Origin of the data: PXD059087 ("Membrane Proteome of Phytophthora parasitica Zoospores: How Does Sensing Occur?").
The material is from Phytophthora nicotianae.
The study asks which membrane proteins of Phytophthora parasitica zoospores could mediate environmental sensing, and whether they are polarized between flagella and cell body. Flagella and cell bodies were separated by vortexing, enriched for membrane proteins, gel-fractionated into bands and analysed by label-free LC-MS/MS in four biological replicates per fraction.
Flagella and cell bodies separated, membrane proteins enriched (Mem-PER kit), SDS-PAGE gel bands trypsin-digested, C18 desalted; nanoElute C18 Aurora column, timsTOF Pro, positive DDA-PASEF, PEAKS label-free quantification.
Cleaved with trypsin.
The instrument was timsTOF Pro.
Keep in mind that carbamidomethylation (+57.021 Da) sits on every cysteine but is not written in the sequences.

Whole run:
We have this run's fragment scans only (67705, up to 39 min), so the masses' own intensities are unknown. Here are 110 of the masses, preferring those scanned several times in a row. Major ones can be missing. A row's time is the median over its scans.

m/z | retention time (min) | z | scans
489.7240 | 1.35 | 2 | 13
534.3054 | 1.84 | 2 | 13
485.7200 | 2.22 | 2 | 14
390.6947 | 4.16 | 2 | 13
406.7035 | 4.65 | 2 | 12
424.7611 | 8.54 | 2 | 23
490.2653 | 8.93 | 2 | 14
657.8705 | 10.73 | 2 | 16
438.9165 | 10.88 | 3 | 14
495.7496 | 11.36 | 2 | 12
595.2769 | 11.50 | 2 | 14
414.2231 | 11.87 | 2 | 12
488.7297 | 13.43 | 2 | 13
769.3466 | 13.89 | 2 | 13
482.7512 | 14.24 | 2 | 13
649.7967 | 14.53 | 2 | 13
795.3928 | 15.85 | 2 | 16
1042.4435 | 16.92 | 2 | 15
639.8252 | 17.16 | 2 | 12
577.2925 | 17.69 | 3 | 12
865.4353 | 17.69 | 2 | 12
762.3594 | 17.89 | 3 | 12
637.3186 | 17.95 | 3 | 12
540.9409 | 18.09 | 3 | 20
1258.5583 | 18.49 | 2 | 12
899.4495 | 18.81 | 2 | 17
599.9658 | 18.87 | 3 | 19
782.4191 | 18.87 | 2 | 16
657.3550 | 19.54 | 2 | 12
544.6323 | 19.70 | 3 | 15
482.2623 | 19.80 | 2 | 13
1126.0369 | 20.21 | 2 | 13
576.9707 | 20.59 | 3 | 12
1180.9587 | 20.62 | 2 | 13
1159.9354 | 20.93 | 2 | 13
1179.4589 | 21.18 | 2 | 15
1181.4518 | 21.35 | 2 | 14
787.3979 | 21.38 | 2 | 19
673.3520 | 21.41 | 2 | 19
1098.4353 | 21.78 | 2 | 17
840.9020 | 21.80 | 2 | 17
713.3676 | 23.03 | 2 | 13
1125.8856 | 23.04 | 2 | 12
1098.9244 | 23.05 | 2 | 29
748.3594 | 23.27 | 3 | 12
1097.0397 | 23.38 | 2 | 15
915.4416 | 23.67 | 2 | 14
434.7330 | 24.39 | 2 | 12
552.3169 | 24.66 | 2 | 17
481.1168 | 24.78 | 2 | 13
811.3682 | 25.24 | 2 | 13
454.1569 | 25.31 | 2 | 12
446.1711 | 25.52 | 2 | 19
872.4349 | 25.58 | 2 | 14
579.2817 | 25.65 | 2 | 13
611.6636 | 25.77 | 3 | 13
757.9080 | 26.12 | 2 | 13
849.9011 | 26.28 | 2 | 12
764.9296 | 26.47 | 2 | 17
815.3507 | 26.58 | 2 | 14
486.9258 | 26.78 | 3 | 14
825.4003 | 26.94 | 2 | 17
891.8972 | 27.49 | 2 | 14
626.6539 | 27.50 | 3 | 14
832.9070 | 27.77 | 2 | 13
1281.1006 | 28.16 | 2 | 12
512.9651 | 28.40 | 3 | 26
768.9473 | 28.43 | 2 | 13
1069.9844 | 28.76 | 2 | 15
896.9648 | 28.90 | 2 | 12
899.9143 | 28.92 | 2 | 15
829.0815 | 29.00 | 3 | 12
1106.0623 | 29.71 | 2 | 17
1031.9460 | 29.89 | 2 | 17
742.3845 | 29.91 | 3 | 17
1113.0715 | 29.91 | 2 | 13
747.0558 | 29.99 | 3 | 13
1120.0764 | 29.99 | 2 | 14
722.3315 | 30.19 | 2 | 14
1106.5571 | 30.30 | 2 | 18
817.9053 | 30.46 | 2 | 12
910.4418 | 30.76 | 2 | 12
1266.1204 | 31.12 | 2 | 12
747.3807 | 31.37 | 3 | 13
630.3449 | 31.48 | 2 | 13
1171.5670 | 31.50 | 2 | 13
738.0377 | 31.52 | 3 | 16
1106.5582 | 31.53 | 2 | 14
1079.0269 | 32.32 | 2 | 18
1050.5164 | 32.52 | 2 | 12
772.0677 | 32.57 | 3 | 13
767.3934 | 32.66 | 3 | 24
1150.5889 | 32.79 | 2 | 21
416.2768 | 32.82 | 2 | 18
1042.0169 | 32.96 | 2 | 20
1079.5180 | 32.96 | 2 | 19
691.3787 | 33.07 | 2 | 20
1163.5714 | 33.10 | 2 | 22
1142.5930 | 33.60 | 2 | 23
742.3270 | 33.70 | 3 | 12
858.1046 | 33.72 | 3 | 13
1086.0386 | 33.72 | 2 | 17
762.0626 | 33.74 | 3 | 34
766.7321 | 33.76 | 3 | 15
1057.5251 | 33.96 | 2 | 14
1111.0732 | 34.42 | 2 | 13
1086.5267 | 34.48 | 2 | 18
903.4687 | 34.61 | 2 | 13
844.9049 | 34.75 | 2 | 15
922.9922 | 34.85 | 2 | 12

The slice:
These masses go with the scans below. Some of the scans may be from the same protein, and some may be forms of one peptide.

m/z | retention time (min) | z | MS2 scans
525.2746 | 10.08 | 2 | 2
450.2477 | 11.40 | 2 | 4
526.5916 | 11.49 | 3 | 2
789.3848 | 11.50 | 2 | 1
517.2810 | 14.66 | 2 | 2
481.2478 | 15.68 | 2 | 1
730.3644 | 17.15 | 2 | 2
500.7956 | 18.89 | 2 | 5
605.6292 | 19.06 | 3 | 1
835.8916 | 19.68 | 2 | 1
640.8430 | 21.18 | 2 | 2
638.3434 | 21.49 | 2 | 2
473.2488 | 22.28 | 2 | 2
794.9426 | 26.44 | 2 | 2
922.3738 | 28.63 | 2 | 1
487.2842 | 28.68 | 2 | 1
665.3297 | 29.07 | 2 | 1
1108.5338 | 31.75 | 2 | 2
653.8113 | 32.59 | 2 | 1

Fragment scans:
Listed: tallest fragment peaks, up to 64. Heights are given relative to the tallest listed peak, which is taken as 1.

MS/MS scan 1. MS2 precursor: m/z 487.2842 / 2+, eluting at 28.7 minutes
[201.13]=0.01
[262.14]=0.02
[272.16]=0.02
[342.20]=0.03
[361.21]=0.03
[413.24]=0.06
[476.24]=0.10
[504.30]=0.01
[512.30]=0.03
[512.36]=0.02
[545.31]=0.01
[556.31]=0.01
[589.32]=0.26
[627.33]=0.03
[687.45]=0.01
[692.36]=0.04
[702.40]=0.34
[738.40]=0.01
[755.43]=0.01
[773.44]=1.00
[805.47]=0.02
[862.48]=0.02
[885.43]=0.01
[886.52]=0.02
Fragment matches: {"262.14": "y2 +DK", "361.21": "y3 +V", "476.24": "y4 +D", "589.32": "y5 +L", "702.40": "y6 +L", "773.44": "y7 +A", "886.52": "y8 +L", "272.16": "b3 +SLA", "755.43": "y7-H2O", "342.20": "int(LLD)", "413.24": "int(ALLD)"}
Peptide call: SLALLDVDK
P(correct): 0.99
Competing matches: none

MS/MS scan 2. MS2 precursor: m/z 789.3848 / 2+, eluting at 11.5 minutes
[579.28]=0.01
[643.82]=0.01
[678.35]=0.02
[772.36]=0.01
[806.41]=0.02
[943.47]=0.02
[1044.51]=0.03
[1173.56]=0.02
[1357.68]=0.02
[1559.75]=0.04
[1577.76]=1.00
Fragment matches: {"579.28": "y5", "678.35": "y6 +V", "806.41": "y7 +Q", "943.47": "y8 +H", "1044.51": "y9 +T", "1173.56": "y10 +E", "643.82": "y11(2+) +I", "1357.68": "y12 +A", "772.36": "b7", "1577.76": "p"}
Peptide call: GYAIETHQVTTSDR
P(correct): 0.90
Competing matches: none

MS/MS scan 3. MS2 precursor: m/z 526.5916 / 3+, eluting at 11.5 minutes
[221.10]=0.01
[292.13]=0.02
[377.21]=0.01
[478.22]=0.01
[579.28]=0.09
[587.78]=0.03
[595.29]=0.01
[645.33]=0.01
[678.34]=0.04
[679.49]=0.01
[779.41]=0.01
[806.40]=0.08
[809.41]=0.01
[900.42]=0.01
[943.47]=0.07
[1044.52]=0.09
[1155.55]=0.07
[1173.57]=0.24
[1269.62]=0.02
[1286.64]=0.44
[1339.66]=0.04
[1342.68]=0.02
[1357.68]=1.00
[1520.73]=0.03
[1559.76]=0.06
Same neutral mass as scan 2, at another charge and at about the same time. Shared peaks include scan 2's y5, y6, y7, y8, y9, y10 and y12.
Fragment matches: {"478.22": "y4", "579.28": "y5 +T", "678.34": "y6 +V", "806.40": "y7 +Q", "943.47": "y8 +H", "1044.52": "y9 +T", "1173.57": "y10 +E", "1286.64": "y11 +I", "1357.68": "y12 +A", "1520.73": "y13 +Y", "221.10": "b2 +GY", "292.13": "b3 +A", "900.42": "b8", "1155.55": "y10-H2O", "1269.62": "y11-NH3", "1339.66": "y12-H2O"}
Peptide call: GYAIETHQVTTSDR
P(correct): 0.99
Competing matches: none

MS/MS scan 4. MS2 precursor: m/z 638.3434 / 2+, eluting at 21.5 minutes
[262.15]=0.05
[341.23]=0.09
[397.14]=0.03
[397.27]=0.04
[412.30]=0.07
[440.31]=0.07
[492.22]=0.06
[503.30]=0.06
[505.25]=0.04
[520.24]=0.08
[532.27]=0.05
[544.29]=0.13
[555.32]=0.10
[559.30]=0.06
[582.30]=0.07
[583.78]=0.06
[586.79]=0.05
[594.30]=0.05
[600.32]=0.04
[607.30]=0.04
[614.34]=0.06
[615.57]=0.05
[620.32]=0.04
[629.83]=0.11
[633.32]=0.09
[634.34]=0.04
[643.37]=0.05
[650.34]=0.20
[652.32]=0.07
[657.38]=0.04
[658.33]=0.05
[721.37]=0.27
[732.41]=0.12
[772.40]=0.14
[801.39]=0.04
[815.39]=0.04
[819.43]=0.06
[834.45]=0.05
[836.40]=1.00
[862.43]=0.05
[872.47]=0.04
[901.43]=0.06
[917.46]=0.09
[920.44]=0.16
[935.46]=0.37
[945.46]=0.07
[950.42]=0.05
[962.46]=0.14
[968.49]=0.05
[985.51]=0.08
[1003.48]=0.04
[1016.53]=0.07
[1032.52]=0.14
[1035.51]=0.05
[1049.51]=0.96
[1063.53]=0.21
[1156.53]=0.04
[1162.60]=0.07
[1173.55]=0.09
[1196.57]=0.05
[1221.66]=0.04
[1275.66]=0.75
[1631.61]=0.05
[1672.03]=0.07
Fragment matches: {"262.15": "y2 +SR", "503.30": "y4 +QI", "650.34": "y5 +M[+15.9949]", "721.37": "y6 +A", "836.40": "y7 +D", "935.46": "y8 +V", "1049.51": "y9 +N", "1162.60": "y10 +L", "555.32": "b5", "901.43": "b8 +AM[+15.9949]Q", "772.40": "y7-CH4SO", "917.46": "y8-H2O", "985.51": "y9-CH4SO", "629.83": "p-NH3(2+)"}
Peptide call: LLNVDAM[+15.9949]QISR
P(correct): 0.99
Competing matches: none

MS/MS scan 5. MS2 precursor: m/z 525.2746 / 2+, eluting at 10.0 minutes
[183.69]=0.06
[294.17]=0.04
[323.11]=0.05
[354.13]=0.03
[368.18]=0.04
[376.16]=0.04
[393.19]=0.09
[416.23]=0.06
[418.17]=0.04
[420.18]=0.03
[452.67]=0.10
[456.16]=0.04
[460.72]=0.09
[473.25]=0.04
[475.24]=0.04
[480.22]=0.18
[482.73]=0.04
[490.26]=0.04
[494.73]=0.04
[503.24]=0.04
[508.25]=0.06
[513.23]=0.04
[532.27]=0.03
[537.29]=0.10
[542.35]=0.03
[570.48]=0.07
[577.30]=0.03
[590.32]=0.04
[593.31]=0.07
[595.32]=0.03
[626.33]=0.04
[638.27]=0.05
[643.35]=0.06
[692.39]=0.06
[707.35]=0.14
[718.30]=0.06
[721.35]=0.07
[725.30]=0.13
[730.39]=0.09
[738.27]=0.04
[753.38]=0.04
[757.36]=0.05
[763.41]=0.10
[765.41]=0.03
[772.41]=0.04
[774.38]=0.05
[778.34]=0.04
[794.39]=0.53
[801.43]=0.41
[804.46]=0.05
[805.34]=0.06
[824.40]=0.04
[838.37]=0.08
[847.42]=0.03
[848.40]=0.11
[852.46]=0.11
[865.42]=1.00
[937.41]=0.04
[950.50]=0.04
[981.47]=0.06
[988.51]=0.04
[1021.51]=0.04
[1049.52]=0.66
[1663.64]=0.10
Fragment matches: {"393.19": "y3 +M[+15.9949]AR", "480.22": "y4 +S", "593.31": "y5 +I", "707.35": "y6 +N", "794.39": "y7 +S", "865.42": "y8 +A", "376.16": "y3-NH3", "416.23": "y4-CH4SO", "643.35": "y6-CH4SO", "730.39": "y7-CH4SO", "801.43": "y8-CH4SO", "847.42": "y8-H2O", "848.40": "y8-NH3"}
Peptide call: AIASNISM[+15.9949]AR
P(correct): 0.99
Competing matches: none

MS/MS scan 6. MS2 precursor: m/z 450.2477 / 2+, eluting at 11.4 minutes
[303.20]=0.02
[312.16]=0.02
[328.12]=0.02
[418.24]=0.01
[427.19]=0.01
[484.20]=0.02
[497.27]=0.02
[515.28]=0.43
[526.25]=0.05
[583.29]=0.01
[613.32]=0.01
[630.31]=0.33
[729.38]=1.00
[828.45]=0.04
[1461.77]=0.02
Fragment matches: {"303.20": "y3 +VGK", "418.24": "y4 +D", "515.28": "y5 +P", "630.31": "y6 +D", "729.38": "y7 +V", "828.45": "y8 +V", "497.27": "y5-H2O", "312.16": "int(VDP)", "328.12": "int(DPD)", "427.19": "int(VDPD)"}
Peptide call: AVVDPDVGK
P(correct): 0.99
Competing matches: none

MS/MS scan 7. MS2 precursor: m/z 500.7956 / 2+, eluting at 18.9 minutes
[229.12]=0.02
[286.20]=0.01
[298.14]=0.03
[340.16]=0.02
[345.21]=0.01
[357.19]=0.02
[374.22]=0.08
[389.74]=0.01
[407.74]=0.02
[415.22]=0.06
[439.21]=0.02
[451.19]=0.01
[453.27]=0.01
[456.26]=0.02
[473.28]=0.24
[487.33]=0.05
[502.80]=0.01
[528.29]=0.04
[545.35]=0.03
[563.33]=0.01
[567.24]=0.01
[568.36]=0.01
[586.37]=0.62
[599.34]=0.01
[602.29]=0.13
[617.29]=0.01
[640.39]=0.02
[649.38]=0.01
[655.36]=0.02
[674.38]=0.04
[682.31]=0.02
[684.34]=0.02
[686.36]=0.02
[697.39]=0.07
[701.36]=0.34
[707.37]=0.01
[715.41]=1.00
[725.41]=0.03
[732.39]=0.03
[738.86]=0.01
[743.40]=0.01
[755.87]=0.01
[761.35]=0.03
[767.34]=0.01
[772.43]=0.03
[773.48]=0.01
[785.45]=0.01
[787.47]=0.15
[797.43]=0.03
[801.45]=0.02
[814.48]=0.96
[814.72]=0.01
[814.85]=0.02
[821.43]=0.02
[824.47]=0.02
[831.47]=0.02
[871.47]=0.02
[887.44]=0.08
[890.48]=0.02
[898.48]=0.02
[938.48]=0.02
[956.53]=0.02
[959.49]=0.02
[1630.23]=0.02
Fragment matches: {"374.22": "y3 +QAR", "473.28": "y4 +V", "586.37": "y5 +I", "715.41": "y6 +E", "814.48": "y7 +V", "407.74": "y7(2+)", "415.22": "b4", "357.19": "y3-NH3", "456.26": "y4-NH3", "697.39": "y6-H2O", "229.12": "int(VE)"}
Peptide call: SVVEIVQAR
P(correct): 0.99
Competing matches: none

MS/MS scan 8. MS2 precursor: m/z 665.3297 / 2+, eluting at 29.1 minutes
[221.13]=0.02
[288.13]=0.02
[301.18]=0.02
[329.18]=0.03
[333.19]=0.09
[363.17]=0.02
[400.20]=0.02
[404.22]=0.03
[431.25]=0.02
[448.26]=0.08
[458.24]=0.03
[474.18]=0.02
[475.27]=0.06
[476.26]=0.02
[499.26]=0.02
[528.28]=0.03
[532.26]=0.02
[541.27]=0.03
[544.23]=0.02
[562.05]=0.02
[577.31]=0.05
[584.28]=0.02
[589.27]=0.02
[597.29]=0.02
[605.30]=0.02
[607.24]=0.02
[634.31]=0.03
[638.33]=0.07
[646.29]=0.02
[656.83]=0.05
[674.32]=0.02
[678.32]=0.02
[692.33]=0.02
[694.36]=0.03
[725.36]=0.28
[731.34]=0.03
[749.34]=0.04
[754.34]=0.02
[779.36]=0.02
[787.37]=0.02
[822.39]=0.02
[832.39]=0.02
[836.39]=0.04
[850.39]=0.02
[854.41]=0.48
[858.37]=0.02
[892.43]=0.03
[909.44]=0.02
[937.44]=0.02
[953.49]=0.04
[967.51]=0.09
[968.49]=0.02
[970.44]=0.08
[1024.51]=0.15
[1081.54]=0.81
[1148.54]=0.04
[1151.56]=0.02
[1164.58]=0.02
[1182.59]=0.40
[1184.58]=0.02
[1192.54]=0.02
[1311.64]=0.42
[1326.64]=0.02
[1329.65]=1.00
Fragment matches: {"333.19": "y2 +WK", "475.27": "y4 +AA", "638.33": "y5 +Y", "725.36": "y6 +S", "854.41": "y7 +E", "967.51": "y8 +L", "1024.51": "y9 +G", "1081.54": "y10 +G", "541.27": "y10(2+)", "1182.59": "y11 +T", "363.17": "b4", "476.26": "b5 +L", "605.30": "b6 +E", "692.33": "b7 +S", "836.39": "y7-H2O", "532.26": "y10-H2O(2+)", "1164.58": "y11-H2O", "288.13": "b3-H2O", "458.24": "b5-H2O", "674.32": "b7-H2O", "221.13": "a2", "656.83": "p-NH3(2+)", "1329.65": "p", "329.18": "int(TGGL)"}
Peptide call: FTGGLESYAAWK
P(correct): 0.99
Competing matches: none

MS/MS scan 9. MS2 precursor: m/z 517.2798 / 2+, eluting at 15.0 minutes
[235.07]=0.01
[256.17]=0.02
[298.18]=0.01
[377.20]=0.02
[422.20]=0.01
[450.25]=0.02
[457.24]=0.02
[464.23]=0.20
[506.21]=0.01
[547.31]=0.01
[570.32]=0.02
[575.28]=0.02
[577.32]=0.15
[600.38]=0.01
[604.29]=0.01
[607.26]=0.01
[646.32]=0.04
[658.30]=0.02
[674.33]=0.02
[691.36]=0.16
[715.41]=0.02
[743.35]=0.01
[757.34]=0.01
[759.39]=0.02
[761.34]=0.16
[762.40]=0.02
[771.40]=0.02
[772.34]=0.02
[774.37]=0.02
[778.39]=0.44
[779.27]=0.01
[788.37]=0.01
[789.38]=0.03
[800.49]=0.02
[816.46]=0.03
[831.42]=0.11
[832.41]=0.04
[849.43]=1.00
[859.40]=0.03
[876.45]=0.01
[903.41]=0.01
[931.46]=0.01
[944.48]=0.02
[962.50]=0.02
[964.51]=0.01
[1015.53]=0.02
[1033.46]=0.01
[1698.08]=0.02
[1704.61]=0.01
Compared with scan 5, the neutral mass is about 15.99 Da lighter. Moved by the same mass: that scan's y3 to 377.20, y4 to 464.23, y5 to 577.32, y6 to 691.36, y7 to 778.39.
Fragment matches: {"377.20": "y3 +MAR", "464.23": "y4 +S", "577.32": "y5 +I", "691.36": "y6 +N", "778.39": "y7 +S", "849.43": "y8 +A", "962.50": "y9 +I", "256.17": "b3 +AIA", "457.24": "b5 +SN", "570.32": "b6 +I", "674.33": "y6-NH3", "831.42": "y8-H2O", "832.41": "y8-NH3", "944.48": "y9-H2O"}
Peptide call: AIASNISMAR
P(correct): 0.99
Competing matches: none

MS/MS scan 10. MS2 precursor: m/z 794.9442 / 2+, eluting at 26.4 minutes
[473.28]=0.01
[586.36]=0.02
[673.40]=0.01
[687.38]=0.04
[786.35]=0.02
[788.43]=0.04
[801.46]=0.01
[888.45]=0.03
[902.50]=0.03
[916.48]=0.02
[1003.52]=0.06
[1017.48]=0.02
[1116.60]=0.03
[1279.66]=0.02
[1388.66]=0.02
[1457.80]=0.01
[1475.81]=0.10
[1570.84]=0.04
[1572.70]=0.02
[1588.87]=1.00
Fragment matches: {"687.38": "y7", "788.43": "y8 +T", "916.48": "y9 +Q", "1003.52": "y10 +S", "1116.60": "y11 +L", "1279.66": "y12 +Y", "1475.81": "y14 +PV", "473.28": "b4", "586.36": "b5 +L", "673.40": "b6 +S", "801.46": "b7 +Q", "902.50": "b8 +T", "1457.80": "y14-H2O", "1588.87": "p"}
Peptide call: IPVYLSQTPAGTSVR
P(correct): 0.99
Competing matches: none

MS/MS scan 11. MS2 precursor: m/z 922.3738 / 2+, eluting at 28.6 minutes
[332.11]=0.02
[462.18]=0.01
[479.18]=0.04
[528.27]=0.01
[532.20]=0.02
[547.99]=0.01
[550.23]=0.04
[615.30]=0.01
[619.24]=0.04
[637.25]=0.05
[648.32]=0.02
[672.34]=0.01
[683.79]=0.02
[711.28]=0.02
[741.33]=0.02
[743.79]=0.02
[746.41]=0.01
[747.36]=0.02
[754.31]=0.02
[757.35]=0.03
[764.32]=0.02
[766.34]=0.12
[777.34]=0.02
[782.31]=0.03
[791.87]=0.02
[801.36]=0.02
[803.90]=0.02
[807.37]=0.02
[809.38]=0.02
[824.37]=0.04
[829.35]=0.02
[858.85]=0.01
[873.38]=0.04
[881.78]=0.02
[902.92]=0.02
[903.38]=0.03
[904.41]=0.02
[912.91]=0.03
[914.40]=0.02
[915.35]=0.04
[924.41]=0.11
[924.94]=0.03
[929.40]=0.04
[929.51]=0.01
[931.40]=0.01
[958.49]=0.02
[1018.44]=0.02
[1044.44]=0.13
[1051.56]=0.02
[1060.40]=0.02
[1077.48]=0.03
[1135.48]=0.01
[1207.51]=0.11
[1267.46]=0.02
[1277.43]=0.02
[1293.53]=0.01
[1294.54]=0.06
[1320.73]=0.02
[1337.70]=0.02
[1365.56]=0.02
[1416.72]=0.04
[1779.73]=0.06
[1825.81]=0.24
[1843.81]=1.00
Fragment matches: {"766.34": "y6", "929.40": "y7 +Y", "1044.44": "y8 +D", "1207.51": "y9 +Y", "1294.54": "y10 +S", "1365.56": "y11 +A", "332.11": "b3 +DDT", "479.18": "b4 +F", "637.25": "b6 +AS", "915.35": "b8 +YD", "532.20": "b5-H2O", "619.24": "b6-H2O", "782.31": "b7-H2O", "1060.40": "b9-H2O", "1277.43": "b11-H2O"}
Peptide call: DDTFASYDYGCSCLR[+14.0157]
P(correct): 0.85
Competing matches: none of these 0.15

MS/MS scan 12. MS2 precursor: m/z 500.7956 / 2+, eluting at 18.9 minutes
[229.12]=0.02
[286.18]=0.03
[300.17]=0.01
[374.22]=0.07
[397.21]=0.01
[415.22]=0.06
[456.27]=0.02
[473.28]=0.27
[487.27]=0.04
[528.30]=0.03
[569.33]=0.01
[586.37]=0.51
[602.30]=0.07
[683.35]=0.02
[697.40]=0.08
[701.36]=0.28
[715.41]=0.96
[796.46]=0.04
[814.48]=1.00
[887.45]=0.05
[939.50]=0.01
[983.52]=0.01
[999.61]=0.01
Same precursor as scan 7 and at about the same time. Shared peaks include scan 7's b4, y3, y4, y5, y6 and y7.
Fragment matches: {"374.22": "y3 +QAR", "473.28": "y4 +V", "586.37": "y5 +I", "715.41": "y6 +E", "814.48": "y7 +V", "286.18": "b3 +SVV", "415.22": "b4 +E", "528.30": "b5 +I", "697.40": "y6-H2O", "796.46": "y7-H2O", "397.21": "b4-H2O", "229.12": "int(VE)"}
Peptide call: SVVEIVQAR
P(correct): 0.99
Competing matches: none

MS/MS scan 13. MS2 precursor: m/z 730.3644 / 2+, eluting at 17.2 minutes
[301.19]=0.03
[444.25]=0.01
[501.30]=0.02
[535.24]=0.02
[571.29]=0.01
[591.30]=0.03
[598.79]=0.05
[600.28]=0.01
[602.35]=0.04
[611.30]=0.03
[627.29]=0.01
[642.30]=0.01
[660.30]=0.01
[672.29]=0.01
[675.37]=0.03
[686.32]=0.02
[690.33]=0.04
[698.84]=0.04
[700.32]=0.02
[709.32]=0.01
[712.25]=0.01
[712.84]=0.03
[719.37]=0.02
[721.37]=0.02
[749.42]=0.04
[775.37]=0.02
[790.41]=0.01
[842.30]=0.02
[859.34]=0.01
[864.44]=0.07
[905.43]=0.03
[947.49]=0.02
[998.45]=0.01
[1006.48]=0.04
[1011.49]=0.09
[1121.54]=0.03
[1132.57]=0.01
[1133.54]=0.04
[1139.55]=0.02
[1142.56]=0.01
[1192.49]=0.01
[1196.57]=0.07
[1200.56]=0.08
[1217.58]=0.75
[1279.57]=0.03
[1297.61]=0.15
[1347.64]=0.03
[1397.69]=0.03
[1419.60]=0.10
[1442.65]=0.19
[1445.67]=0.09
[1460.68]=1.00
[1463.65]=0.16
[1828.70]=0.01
Fragment matches: {"444.25": "y4", "591.30": "y5 +F", "719.37": "y6 +Q", "790.41": "y7 +A", "905.43": "y8 +D", "1006.48": "y9 +T", "1217.58": "y11 +PN", "1200.56": "y11-NH3", "600.28": "y11-H2O(2+)", "998.45": "b9-H2O"}
Peptide call: IEPNTDAQFPAEK
P(correct): 0.99
Competing matches: none

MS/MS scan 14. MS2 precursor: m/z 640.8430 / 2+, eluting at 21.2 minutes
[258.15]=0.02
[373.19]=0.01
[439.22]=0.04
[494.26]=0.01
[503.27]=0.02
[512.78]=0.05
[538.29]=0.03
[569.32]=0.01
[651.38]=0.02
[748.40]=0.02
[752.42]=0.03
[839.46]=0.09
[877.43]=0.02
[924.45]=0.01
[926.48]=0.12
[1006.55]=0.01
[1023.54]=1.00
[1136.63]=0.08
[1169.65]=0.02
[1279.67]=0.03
Fragment matches: {"439.22": "y3 +YEK", "538.29": "y4 +V", "651.38": "y5 +I", "752.42": "y6 +T", "839.46": "y7 +S", "926.48": "y8 +S", "1023.54": "y9 +P", "1136.63": "y10 +L", "503.27": "y9-H2O(2+)"}
Peptide call: SGLPSSTIVYEK
P(correct): 0.99
Competing matches: none

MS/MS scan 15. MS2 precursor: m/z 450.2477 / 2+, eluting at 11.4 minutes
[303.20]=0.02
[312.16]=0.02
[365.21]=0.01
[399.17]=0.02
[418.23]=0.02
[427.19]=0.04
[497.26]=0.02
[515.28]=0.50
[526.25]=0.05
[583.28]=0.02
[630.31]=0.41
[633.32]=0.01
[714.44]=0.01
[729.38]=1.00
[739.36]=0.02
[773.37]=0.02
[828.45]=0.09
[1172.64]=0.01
Same precursor as scan 6 and at about the same time. The peaks in common include that scan's y3, y4, y5, y6, y7 and y8.
Fragment matches: {"303.20": "y3 +VGK", "418.23": "y4 +D", "515.28": "y5 +P", "630.31": "y6 +D", "729.38": "y7 +V", "828.45": "y8 +V"}
Peptide call: AVVDPDVGK
P(correct): 0.99
Competing matches: none

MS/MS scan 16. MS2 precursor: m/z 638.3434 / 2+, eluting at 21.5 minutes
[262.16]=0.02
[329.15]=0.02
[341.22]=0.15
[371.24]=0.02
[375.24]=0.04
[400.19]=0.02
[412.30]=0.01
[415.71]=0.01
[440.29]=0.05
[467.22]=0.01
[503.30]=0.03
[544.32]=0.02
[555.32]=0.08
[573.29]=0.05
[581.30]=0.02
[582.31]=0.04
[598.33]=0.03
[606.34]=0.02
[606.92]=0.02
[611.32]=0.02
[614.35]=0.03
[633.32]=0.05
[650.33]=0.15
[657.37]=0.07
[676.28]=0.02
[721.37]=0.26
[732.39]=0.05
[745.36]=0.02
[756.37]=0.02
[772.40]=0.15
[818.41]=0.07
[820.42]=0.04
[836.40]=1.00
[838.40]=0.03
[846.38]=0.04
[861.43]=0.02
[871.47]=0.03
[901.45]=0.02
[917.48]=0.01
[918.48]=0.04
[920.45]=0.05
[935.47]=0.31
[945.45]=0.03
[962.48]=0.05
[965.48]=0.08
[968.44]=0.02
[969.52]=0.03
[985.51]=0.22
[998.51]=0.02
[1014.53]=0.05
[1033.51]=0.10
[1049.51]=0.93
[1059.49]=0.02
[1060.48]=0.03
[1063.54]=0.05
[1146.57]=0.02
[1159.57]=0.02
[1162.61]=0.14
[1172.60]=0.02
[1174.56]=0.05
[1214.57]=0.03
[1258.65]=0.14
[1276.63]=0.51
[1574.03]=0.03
The same precursor as scan 4 and at about the same time. Shared peaks include that scan's y2, y4, y5, y6, y7, y8, y9 and y10.
Fragment matches: {"262.16": "y2 +SR", "375.24": "y3 +I", "503.30": "y4 +Q", "650.33": "y5 +M[+15.9949]", "721.37": "y6 +A", "836.40": "y7 +D", "935.47": "y8 +V", "1049.51": "y9 +N", "1162.61": "y10 +L", "341.22": "b3 +LLN", "440.29": "b4 +V", "555.32": "b5 +D", "901.45": "b8 +AM[+15.9949]Q", "1014.53": "b9 +I", "657.37": "y6-CH4SO", "772.40": "y7-CH4SO", "871.47": "y8-CH4SO", "985.51": "y9-CH4SO", "573.29": "y10-NH3(2+)", "756.37": "b7-NH3", "412.30": "a4", "606.34": "p-CH4SO(2+)", "400.19": "int(NVDA)"}
Peptide call: LLNVDAM[+15.9949]QISR
P(correct): 0.99
Competing matches: none

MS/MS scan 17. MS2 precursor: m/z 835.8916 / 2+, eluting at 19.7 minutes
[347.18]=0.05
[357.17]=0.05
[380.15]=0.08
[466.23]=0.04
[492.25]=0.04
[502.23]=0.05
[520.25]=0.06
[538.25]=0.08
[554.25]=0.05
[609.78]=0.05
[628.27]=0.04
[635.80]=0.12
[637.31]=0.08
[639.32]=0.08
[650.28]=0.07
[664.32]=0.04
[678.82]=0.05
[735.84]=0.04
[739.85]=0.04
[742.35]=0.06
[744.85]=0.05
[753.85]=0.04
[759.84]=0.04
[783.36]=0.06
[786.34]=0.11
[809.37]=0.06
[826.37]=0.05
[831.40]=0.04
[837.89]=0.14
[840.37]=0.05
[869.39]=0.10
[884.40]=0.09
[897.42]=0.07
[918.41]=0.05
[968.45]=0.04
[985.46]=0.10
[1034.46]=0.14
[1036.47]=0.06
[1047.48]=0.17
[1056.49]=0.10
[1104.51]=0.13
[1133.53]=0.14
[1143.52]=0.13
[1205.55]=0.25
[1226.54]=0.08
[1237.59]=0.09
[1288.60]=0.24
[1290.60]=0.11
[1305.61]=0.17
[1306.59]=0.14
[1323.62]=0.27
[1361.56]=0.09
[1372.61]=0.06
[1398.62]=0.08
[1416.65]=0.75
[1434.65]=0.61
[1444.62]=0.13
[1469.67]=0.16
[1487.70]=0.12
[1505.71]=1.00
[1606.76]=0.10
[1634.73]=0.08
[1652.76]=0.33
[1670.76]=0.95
Fragment matches: {"466.23": "y4", "840.37": "y8", "1034.46": "y10 +GH", "1133.53": "y11 +V", "538.25": "b5", "831.40": "b8 +VGH", "1047.48": "b10 +SE", "1104.51": "b11 +G", "1205.55": "b12 +T", "1306.59": "b13 +T", "1434.65": "b14 +Q", "1505.71": "b15 +A", "783.36": "y15-H2O(2+)", "357.17": "b4-H2O", "520.25": "b5-H2O", "1288.60": "b13-H2O", "1416.65": "b14-H2O", "1487.70": "b15-H2O"}
Peptide call: STVSYVGHSEGTTQAF
P(correct): 0.99
Competing matches: none

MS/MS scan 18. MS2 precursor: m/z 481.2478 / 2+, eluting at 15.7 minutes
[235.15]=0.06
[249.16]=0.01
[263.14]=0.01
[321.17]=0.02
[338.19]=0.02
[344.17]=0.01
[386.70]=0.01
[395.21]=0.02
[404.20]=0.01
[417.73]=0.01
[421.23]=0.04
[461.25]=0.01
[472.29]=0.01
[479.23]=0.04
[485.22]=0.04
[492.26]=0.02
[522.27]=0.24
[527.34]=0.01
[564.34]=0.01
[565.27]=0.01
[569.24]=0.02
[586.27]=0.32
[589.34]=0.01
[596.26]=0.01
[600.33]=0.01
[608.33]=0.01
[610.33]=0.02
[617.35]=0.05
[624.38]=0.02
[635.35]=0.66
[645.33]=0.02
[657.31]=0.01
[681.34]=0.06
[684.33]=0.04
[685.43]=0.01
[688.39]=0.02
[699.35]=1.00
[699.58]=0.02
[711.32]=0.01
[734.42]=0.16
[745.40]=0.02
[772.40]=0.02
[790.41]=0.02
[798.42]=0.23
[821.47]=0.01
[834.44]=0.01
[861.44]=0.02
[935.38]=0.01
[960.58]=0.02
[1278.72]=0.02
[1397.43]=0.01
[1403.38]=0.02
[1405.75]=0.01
Fragment matches: {"338.19": "y2 +YR", "485.22": "y3 +M[+15.9949]", "586.27": "y4 +T", "699.35": "y5 +L", "798.42": "y6 +V", "263.14": "b2 +YV", "522.27": "y4-CH4SO", "569.24": "y4-NH3", "635.35": "y5-CH4SO", "681.34": "y5-H2O", "734.42": "y6-CH4SO", "235.15": "a2"}
Peptide call: YVLTM[+15.9949]YR
P(correct): 0.99
Competing matches: none

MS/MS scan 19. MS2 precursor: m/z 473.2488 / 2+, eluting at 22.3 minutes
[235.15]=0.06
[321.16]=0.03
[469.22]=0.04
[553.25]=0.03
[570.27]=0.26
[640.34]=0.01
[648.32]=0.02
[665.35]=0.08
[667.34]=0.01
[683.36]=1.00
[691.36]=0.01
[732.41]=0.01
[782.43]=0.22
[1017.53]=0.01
Against scan 18, this peptide measures about 16.00 Da lighter. Shifted by that mass: that scan's y3 to 469.22, y4 to 570.27, y5 to 683.36, y6 to 782.43.
Fragment matches: {"469.22": "y3 +MYR", "570.27": "y4 +T", "683.36": "y5 +L", "782.43": "y6 +V", "321.16": "y2-NH3", "553.25": "y4-NH3", "665.35": "y5-H2O", "235.15": "a2"}
Peptide call: YVLTMYR
P(correct): 0.99
Competing matches: none

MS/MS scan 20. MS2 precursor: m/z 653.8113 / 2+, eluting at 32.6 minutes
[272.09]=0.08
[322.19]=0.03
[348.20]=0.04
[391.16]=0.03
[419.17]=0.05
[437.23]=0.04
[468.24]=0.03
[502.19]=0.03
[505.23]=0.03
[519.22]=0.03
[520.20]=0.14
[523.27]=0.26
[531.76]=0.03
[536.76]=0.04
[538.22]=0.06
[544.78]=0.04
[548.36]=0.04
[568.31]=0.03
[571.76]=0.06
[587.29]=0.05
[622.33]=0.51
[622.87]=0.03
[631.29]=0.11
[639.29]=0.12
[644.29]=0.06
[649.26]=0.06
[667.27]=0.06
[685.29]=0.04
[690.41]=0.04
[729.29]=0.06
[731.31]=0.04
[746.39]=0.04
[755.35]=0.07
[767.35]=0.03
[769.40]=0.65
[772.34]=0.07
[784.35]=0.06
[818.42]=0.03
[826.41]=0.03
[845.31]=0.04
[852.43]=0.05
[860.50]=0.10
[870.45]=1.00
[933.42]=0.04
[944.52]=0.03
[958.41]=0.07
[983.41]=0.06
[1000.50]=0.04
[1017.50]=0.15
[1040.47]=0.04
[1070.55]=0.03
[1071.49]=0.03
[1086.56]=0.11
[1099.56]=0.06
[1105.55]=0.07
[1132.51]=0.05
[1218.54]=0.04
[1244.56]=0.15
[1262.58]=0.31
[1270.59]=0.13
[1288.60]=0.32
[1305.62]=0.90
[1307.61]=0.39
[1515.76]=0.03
Fragment matches: {"322.19": "y2 +FR", "523.27": "y4 +SN", "622.33": "y5 +V", "769.40": "y6 +F", "870.45": "y7 +T", "1017.50": "y8 +F", "538.22": "b5", "685.29": "b6 +F", "784.35": "b7 +V", "1132.51": "b10 +SNF", "852.43": "y7-H2O", "1000.50": "y8-NH3", "1086.56": "y9-H2O", "587.29": "y10-H2O(2+)", "272.09": "b3-H2O", "520.20": "b5-H2O", "667.27": "b6-H2O"}
Peptide call: DSSFTFVSNFR
P(correct): 0.99
Competing matches: none

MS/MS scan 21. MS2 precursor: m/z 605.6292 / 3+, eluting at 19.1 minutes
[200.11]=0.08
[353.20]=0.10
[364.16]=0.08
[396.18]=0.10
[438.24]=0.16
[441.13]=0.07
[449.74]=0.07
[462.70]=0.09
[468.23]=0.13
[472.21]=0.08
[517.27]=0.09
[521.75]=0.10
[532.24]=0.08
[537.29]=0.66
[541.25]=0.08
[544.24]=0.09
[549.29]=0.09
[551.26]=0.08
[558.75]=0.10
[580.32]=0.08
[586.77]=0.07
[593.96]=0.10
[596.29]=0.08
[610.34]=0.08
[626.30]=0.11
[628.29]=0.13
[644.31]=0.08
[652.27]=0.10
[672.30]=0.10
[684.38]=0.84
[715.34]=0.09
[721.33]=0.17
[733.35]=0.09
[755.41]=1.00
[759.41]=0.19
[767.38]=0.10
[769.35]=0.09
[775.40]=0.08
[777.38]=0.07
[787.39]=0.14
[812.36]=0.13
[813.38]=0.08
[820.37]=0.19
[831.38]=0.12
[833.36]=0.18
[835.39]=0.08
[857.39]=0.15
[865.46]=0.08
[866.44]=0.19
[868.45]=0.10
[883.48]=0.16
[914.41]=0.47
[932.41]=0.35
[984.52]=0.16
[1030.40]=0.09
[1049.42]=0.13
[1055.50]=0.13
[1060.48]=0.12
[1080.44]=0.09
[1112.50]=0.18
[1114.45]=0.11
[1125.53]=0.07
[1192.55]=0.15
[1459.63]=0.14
Fragment matches: {"438.24": "y4", "684.38": "y6 +FV", "755.41": "y7 +A", "883.48": "y8 +Q", "984.52": "y9 +T", "544.24": "b5", "831.38": "b8 +EGT", "932.41": "b9 +T", "1060.48": "b10 +Q", "865.46": "y8-H2O", "866.44": "y8-NH3", "914.41": "b9-H2O"}
Peptide call: YVGHSEGTTQAFVGFSK
P(correct): 0.90
Competing matches: none

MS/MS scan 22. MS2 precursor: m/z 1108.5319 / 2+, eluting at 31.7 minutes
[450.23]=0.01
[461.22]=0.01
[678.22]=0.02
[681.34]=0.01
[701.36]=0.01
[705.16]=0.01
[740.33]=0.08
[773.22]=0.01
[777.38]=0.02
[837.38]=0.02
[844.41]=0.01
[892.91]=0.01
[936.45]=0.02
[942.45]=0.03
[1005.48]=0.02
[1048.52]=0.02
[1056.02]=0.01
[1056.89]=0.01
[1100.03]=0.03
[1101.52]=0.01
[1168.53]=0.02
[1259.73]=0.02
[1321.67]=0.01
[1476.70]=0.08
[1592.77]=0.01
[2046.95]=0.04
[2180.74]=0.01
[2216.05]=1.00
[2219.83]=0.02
Fragment matches: {"681.34": "y5", "1048.52": "y9", "740.33": "b7", "837.38": "b8 +P", "1005.48": "b10 +PA", "1168.53": "b11 +Y", "1100.03": "p-NH3(2+)", "2216.05": "p"}
Peptide call: AVYGSFDPPAYPVGNM[+15.9949]VYPR
P(correct): 0.90
Competing matches: none

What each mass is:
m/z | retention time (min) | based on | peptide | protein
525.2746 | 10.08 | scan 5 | AIASNISM[+15.9949]AR | Uncharacterized protein (W2LPV4)
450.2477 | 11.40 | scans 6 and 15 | AVVDPDVGK | Lipase (W2NSK2)
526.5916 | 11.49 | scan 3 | GYAIETHQVTTSDR | Lipase (W2NSK2)
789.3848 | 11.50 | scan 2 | GYAIETHQVTTSDR | Lipase (W2NSK2)
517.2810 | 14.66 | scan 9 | AIASNISMAR | Uncharacterized protein (W2LPV4)
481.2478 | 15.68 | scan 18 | YVLTM[+15.9949]YR | Lipase (W2NSK2)
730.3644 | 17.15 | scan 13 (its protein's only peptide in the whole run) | IEPNTDAQFPAEK | GST C-terminal domain-containing protein (W2LW38) (rests on one peptide)
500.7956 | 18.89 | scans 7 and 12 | SVVEIVQAR | Lipase (W2NSK2)
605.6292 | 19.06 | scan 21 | YVGHSEGTTQAFVGFSK | Lipase (W2NSK2)
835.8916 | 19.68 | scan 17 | STVSYVGHSEGTTQAF | Lipase (W2NSK2)
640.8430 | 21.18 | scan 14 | SGLPSSTIVYEK | Lipase (W2NSK2)
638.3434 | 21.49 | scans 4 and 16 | LLNVDAM[+15.9949]QISR | Uncharacterized protein (W2LPV4)
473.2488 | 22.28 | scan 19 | YVLTMYR | Lipase (W2NSK2)
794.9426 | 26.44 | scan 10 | IPVYLSQTPAGTSVR | Lipase (W2NSK2)
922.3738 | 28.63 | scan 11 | DDTFASYDYGCSCLR[+14.0157] | Lipase (W2NSK2)
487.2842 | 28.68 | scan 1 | SLALLDVDK | Uncharacterized protein (W2LPV4)
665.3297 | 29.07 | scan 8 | FTGGLESYAAWK | Uncharacterized protein (W2LPV4)
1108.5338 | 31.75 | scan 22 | AVYGSFDPPAYPVGNM[+15.9949]VYPR | Lipase (W2NSK2)
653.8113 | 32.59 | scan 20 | DSSFTFVSNFR | Lipase (W2NSK2)

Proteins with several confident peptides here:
- Scans 1, 4, 5, 8, 9 and 16: 4 peptides of Uncharacterized protein (L917_03683, W2LPV4). These scans cover residues 7-15, 60-69, 74-85 and 128-138 of its 243 residues.
- Scans 2, 3, 6, 7, 10, 11, 12, 14, 15, 17, 18, 19, 20, 21 and 22: 11 peptides of Lipase (L914_04569, W2NSK2). These scans cover residues 42-80, 109-119, 185-205, 295-309, 320-334, 350-369 and 391-402 of its 438 residues.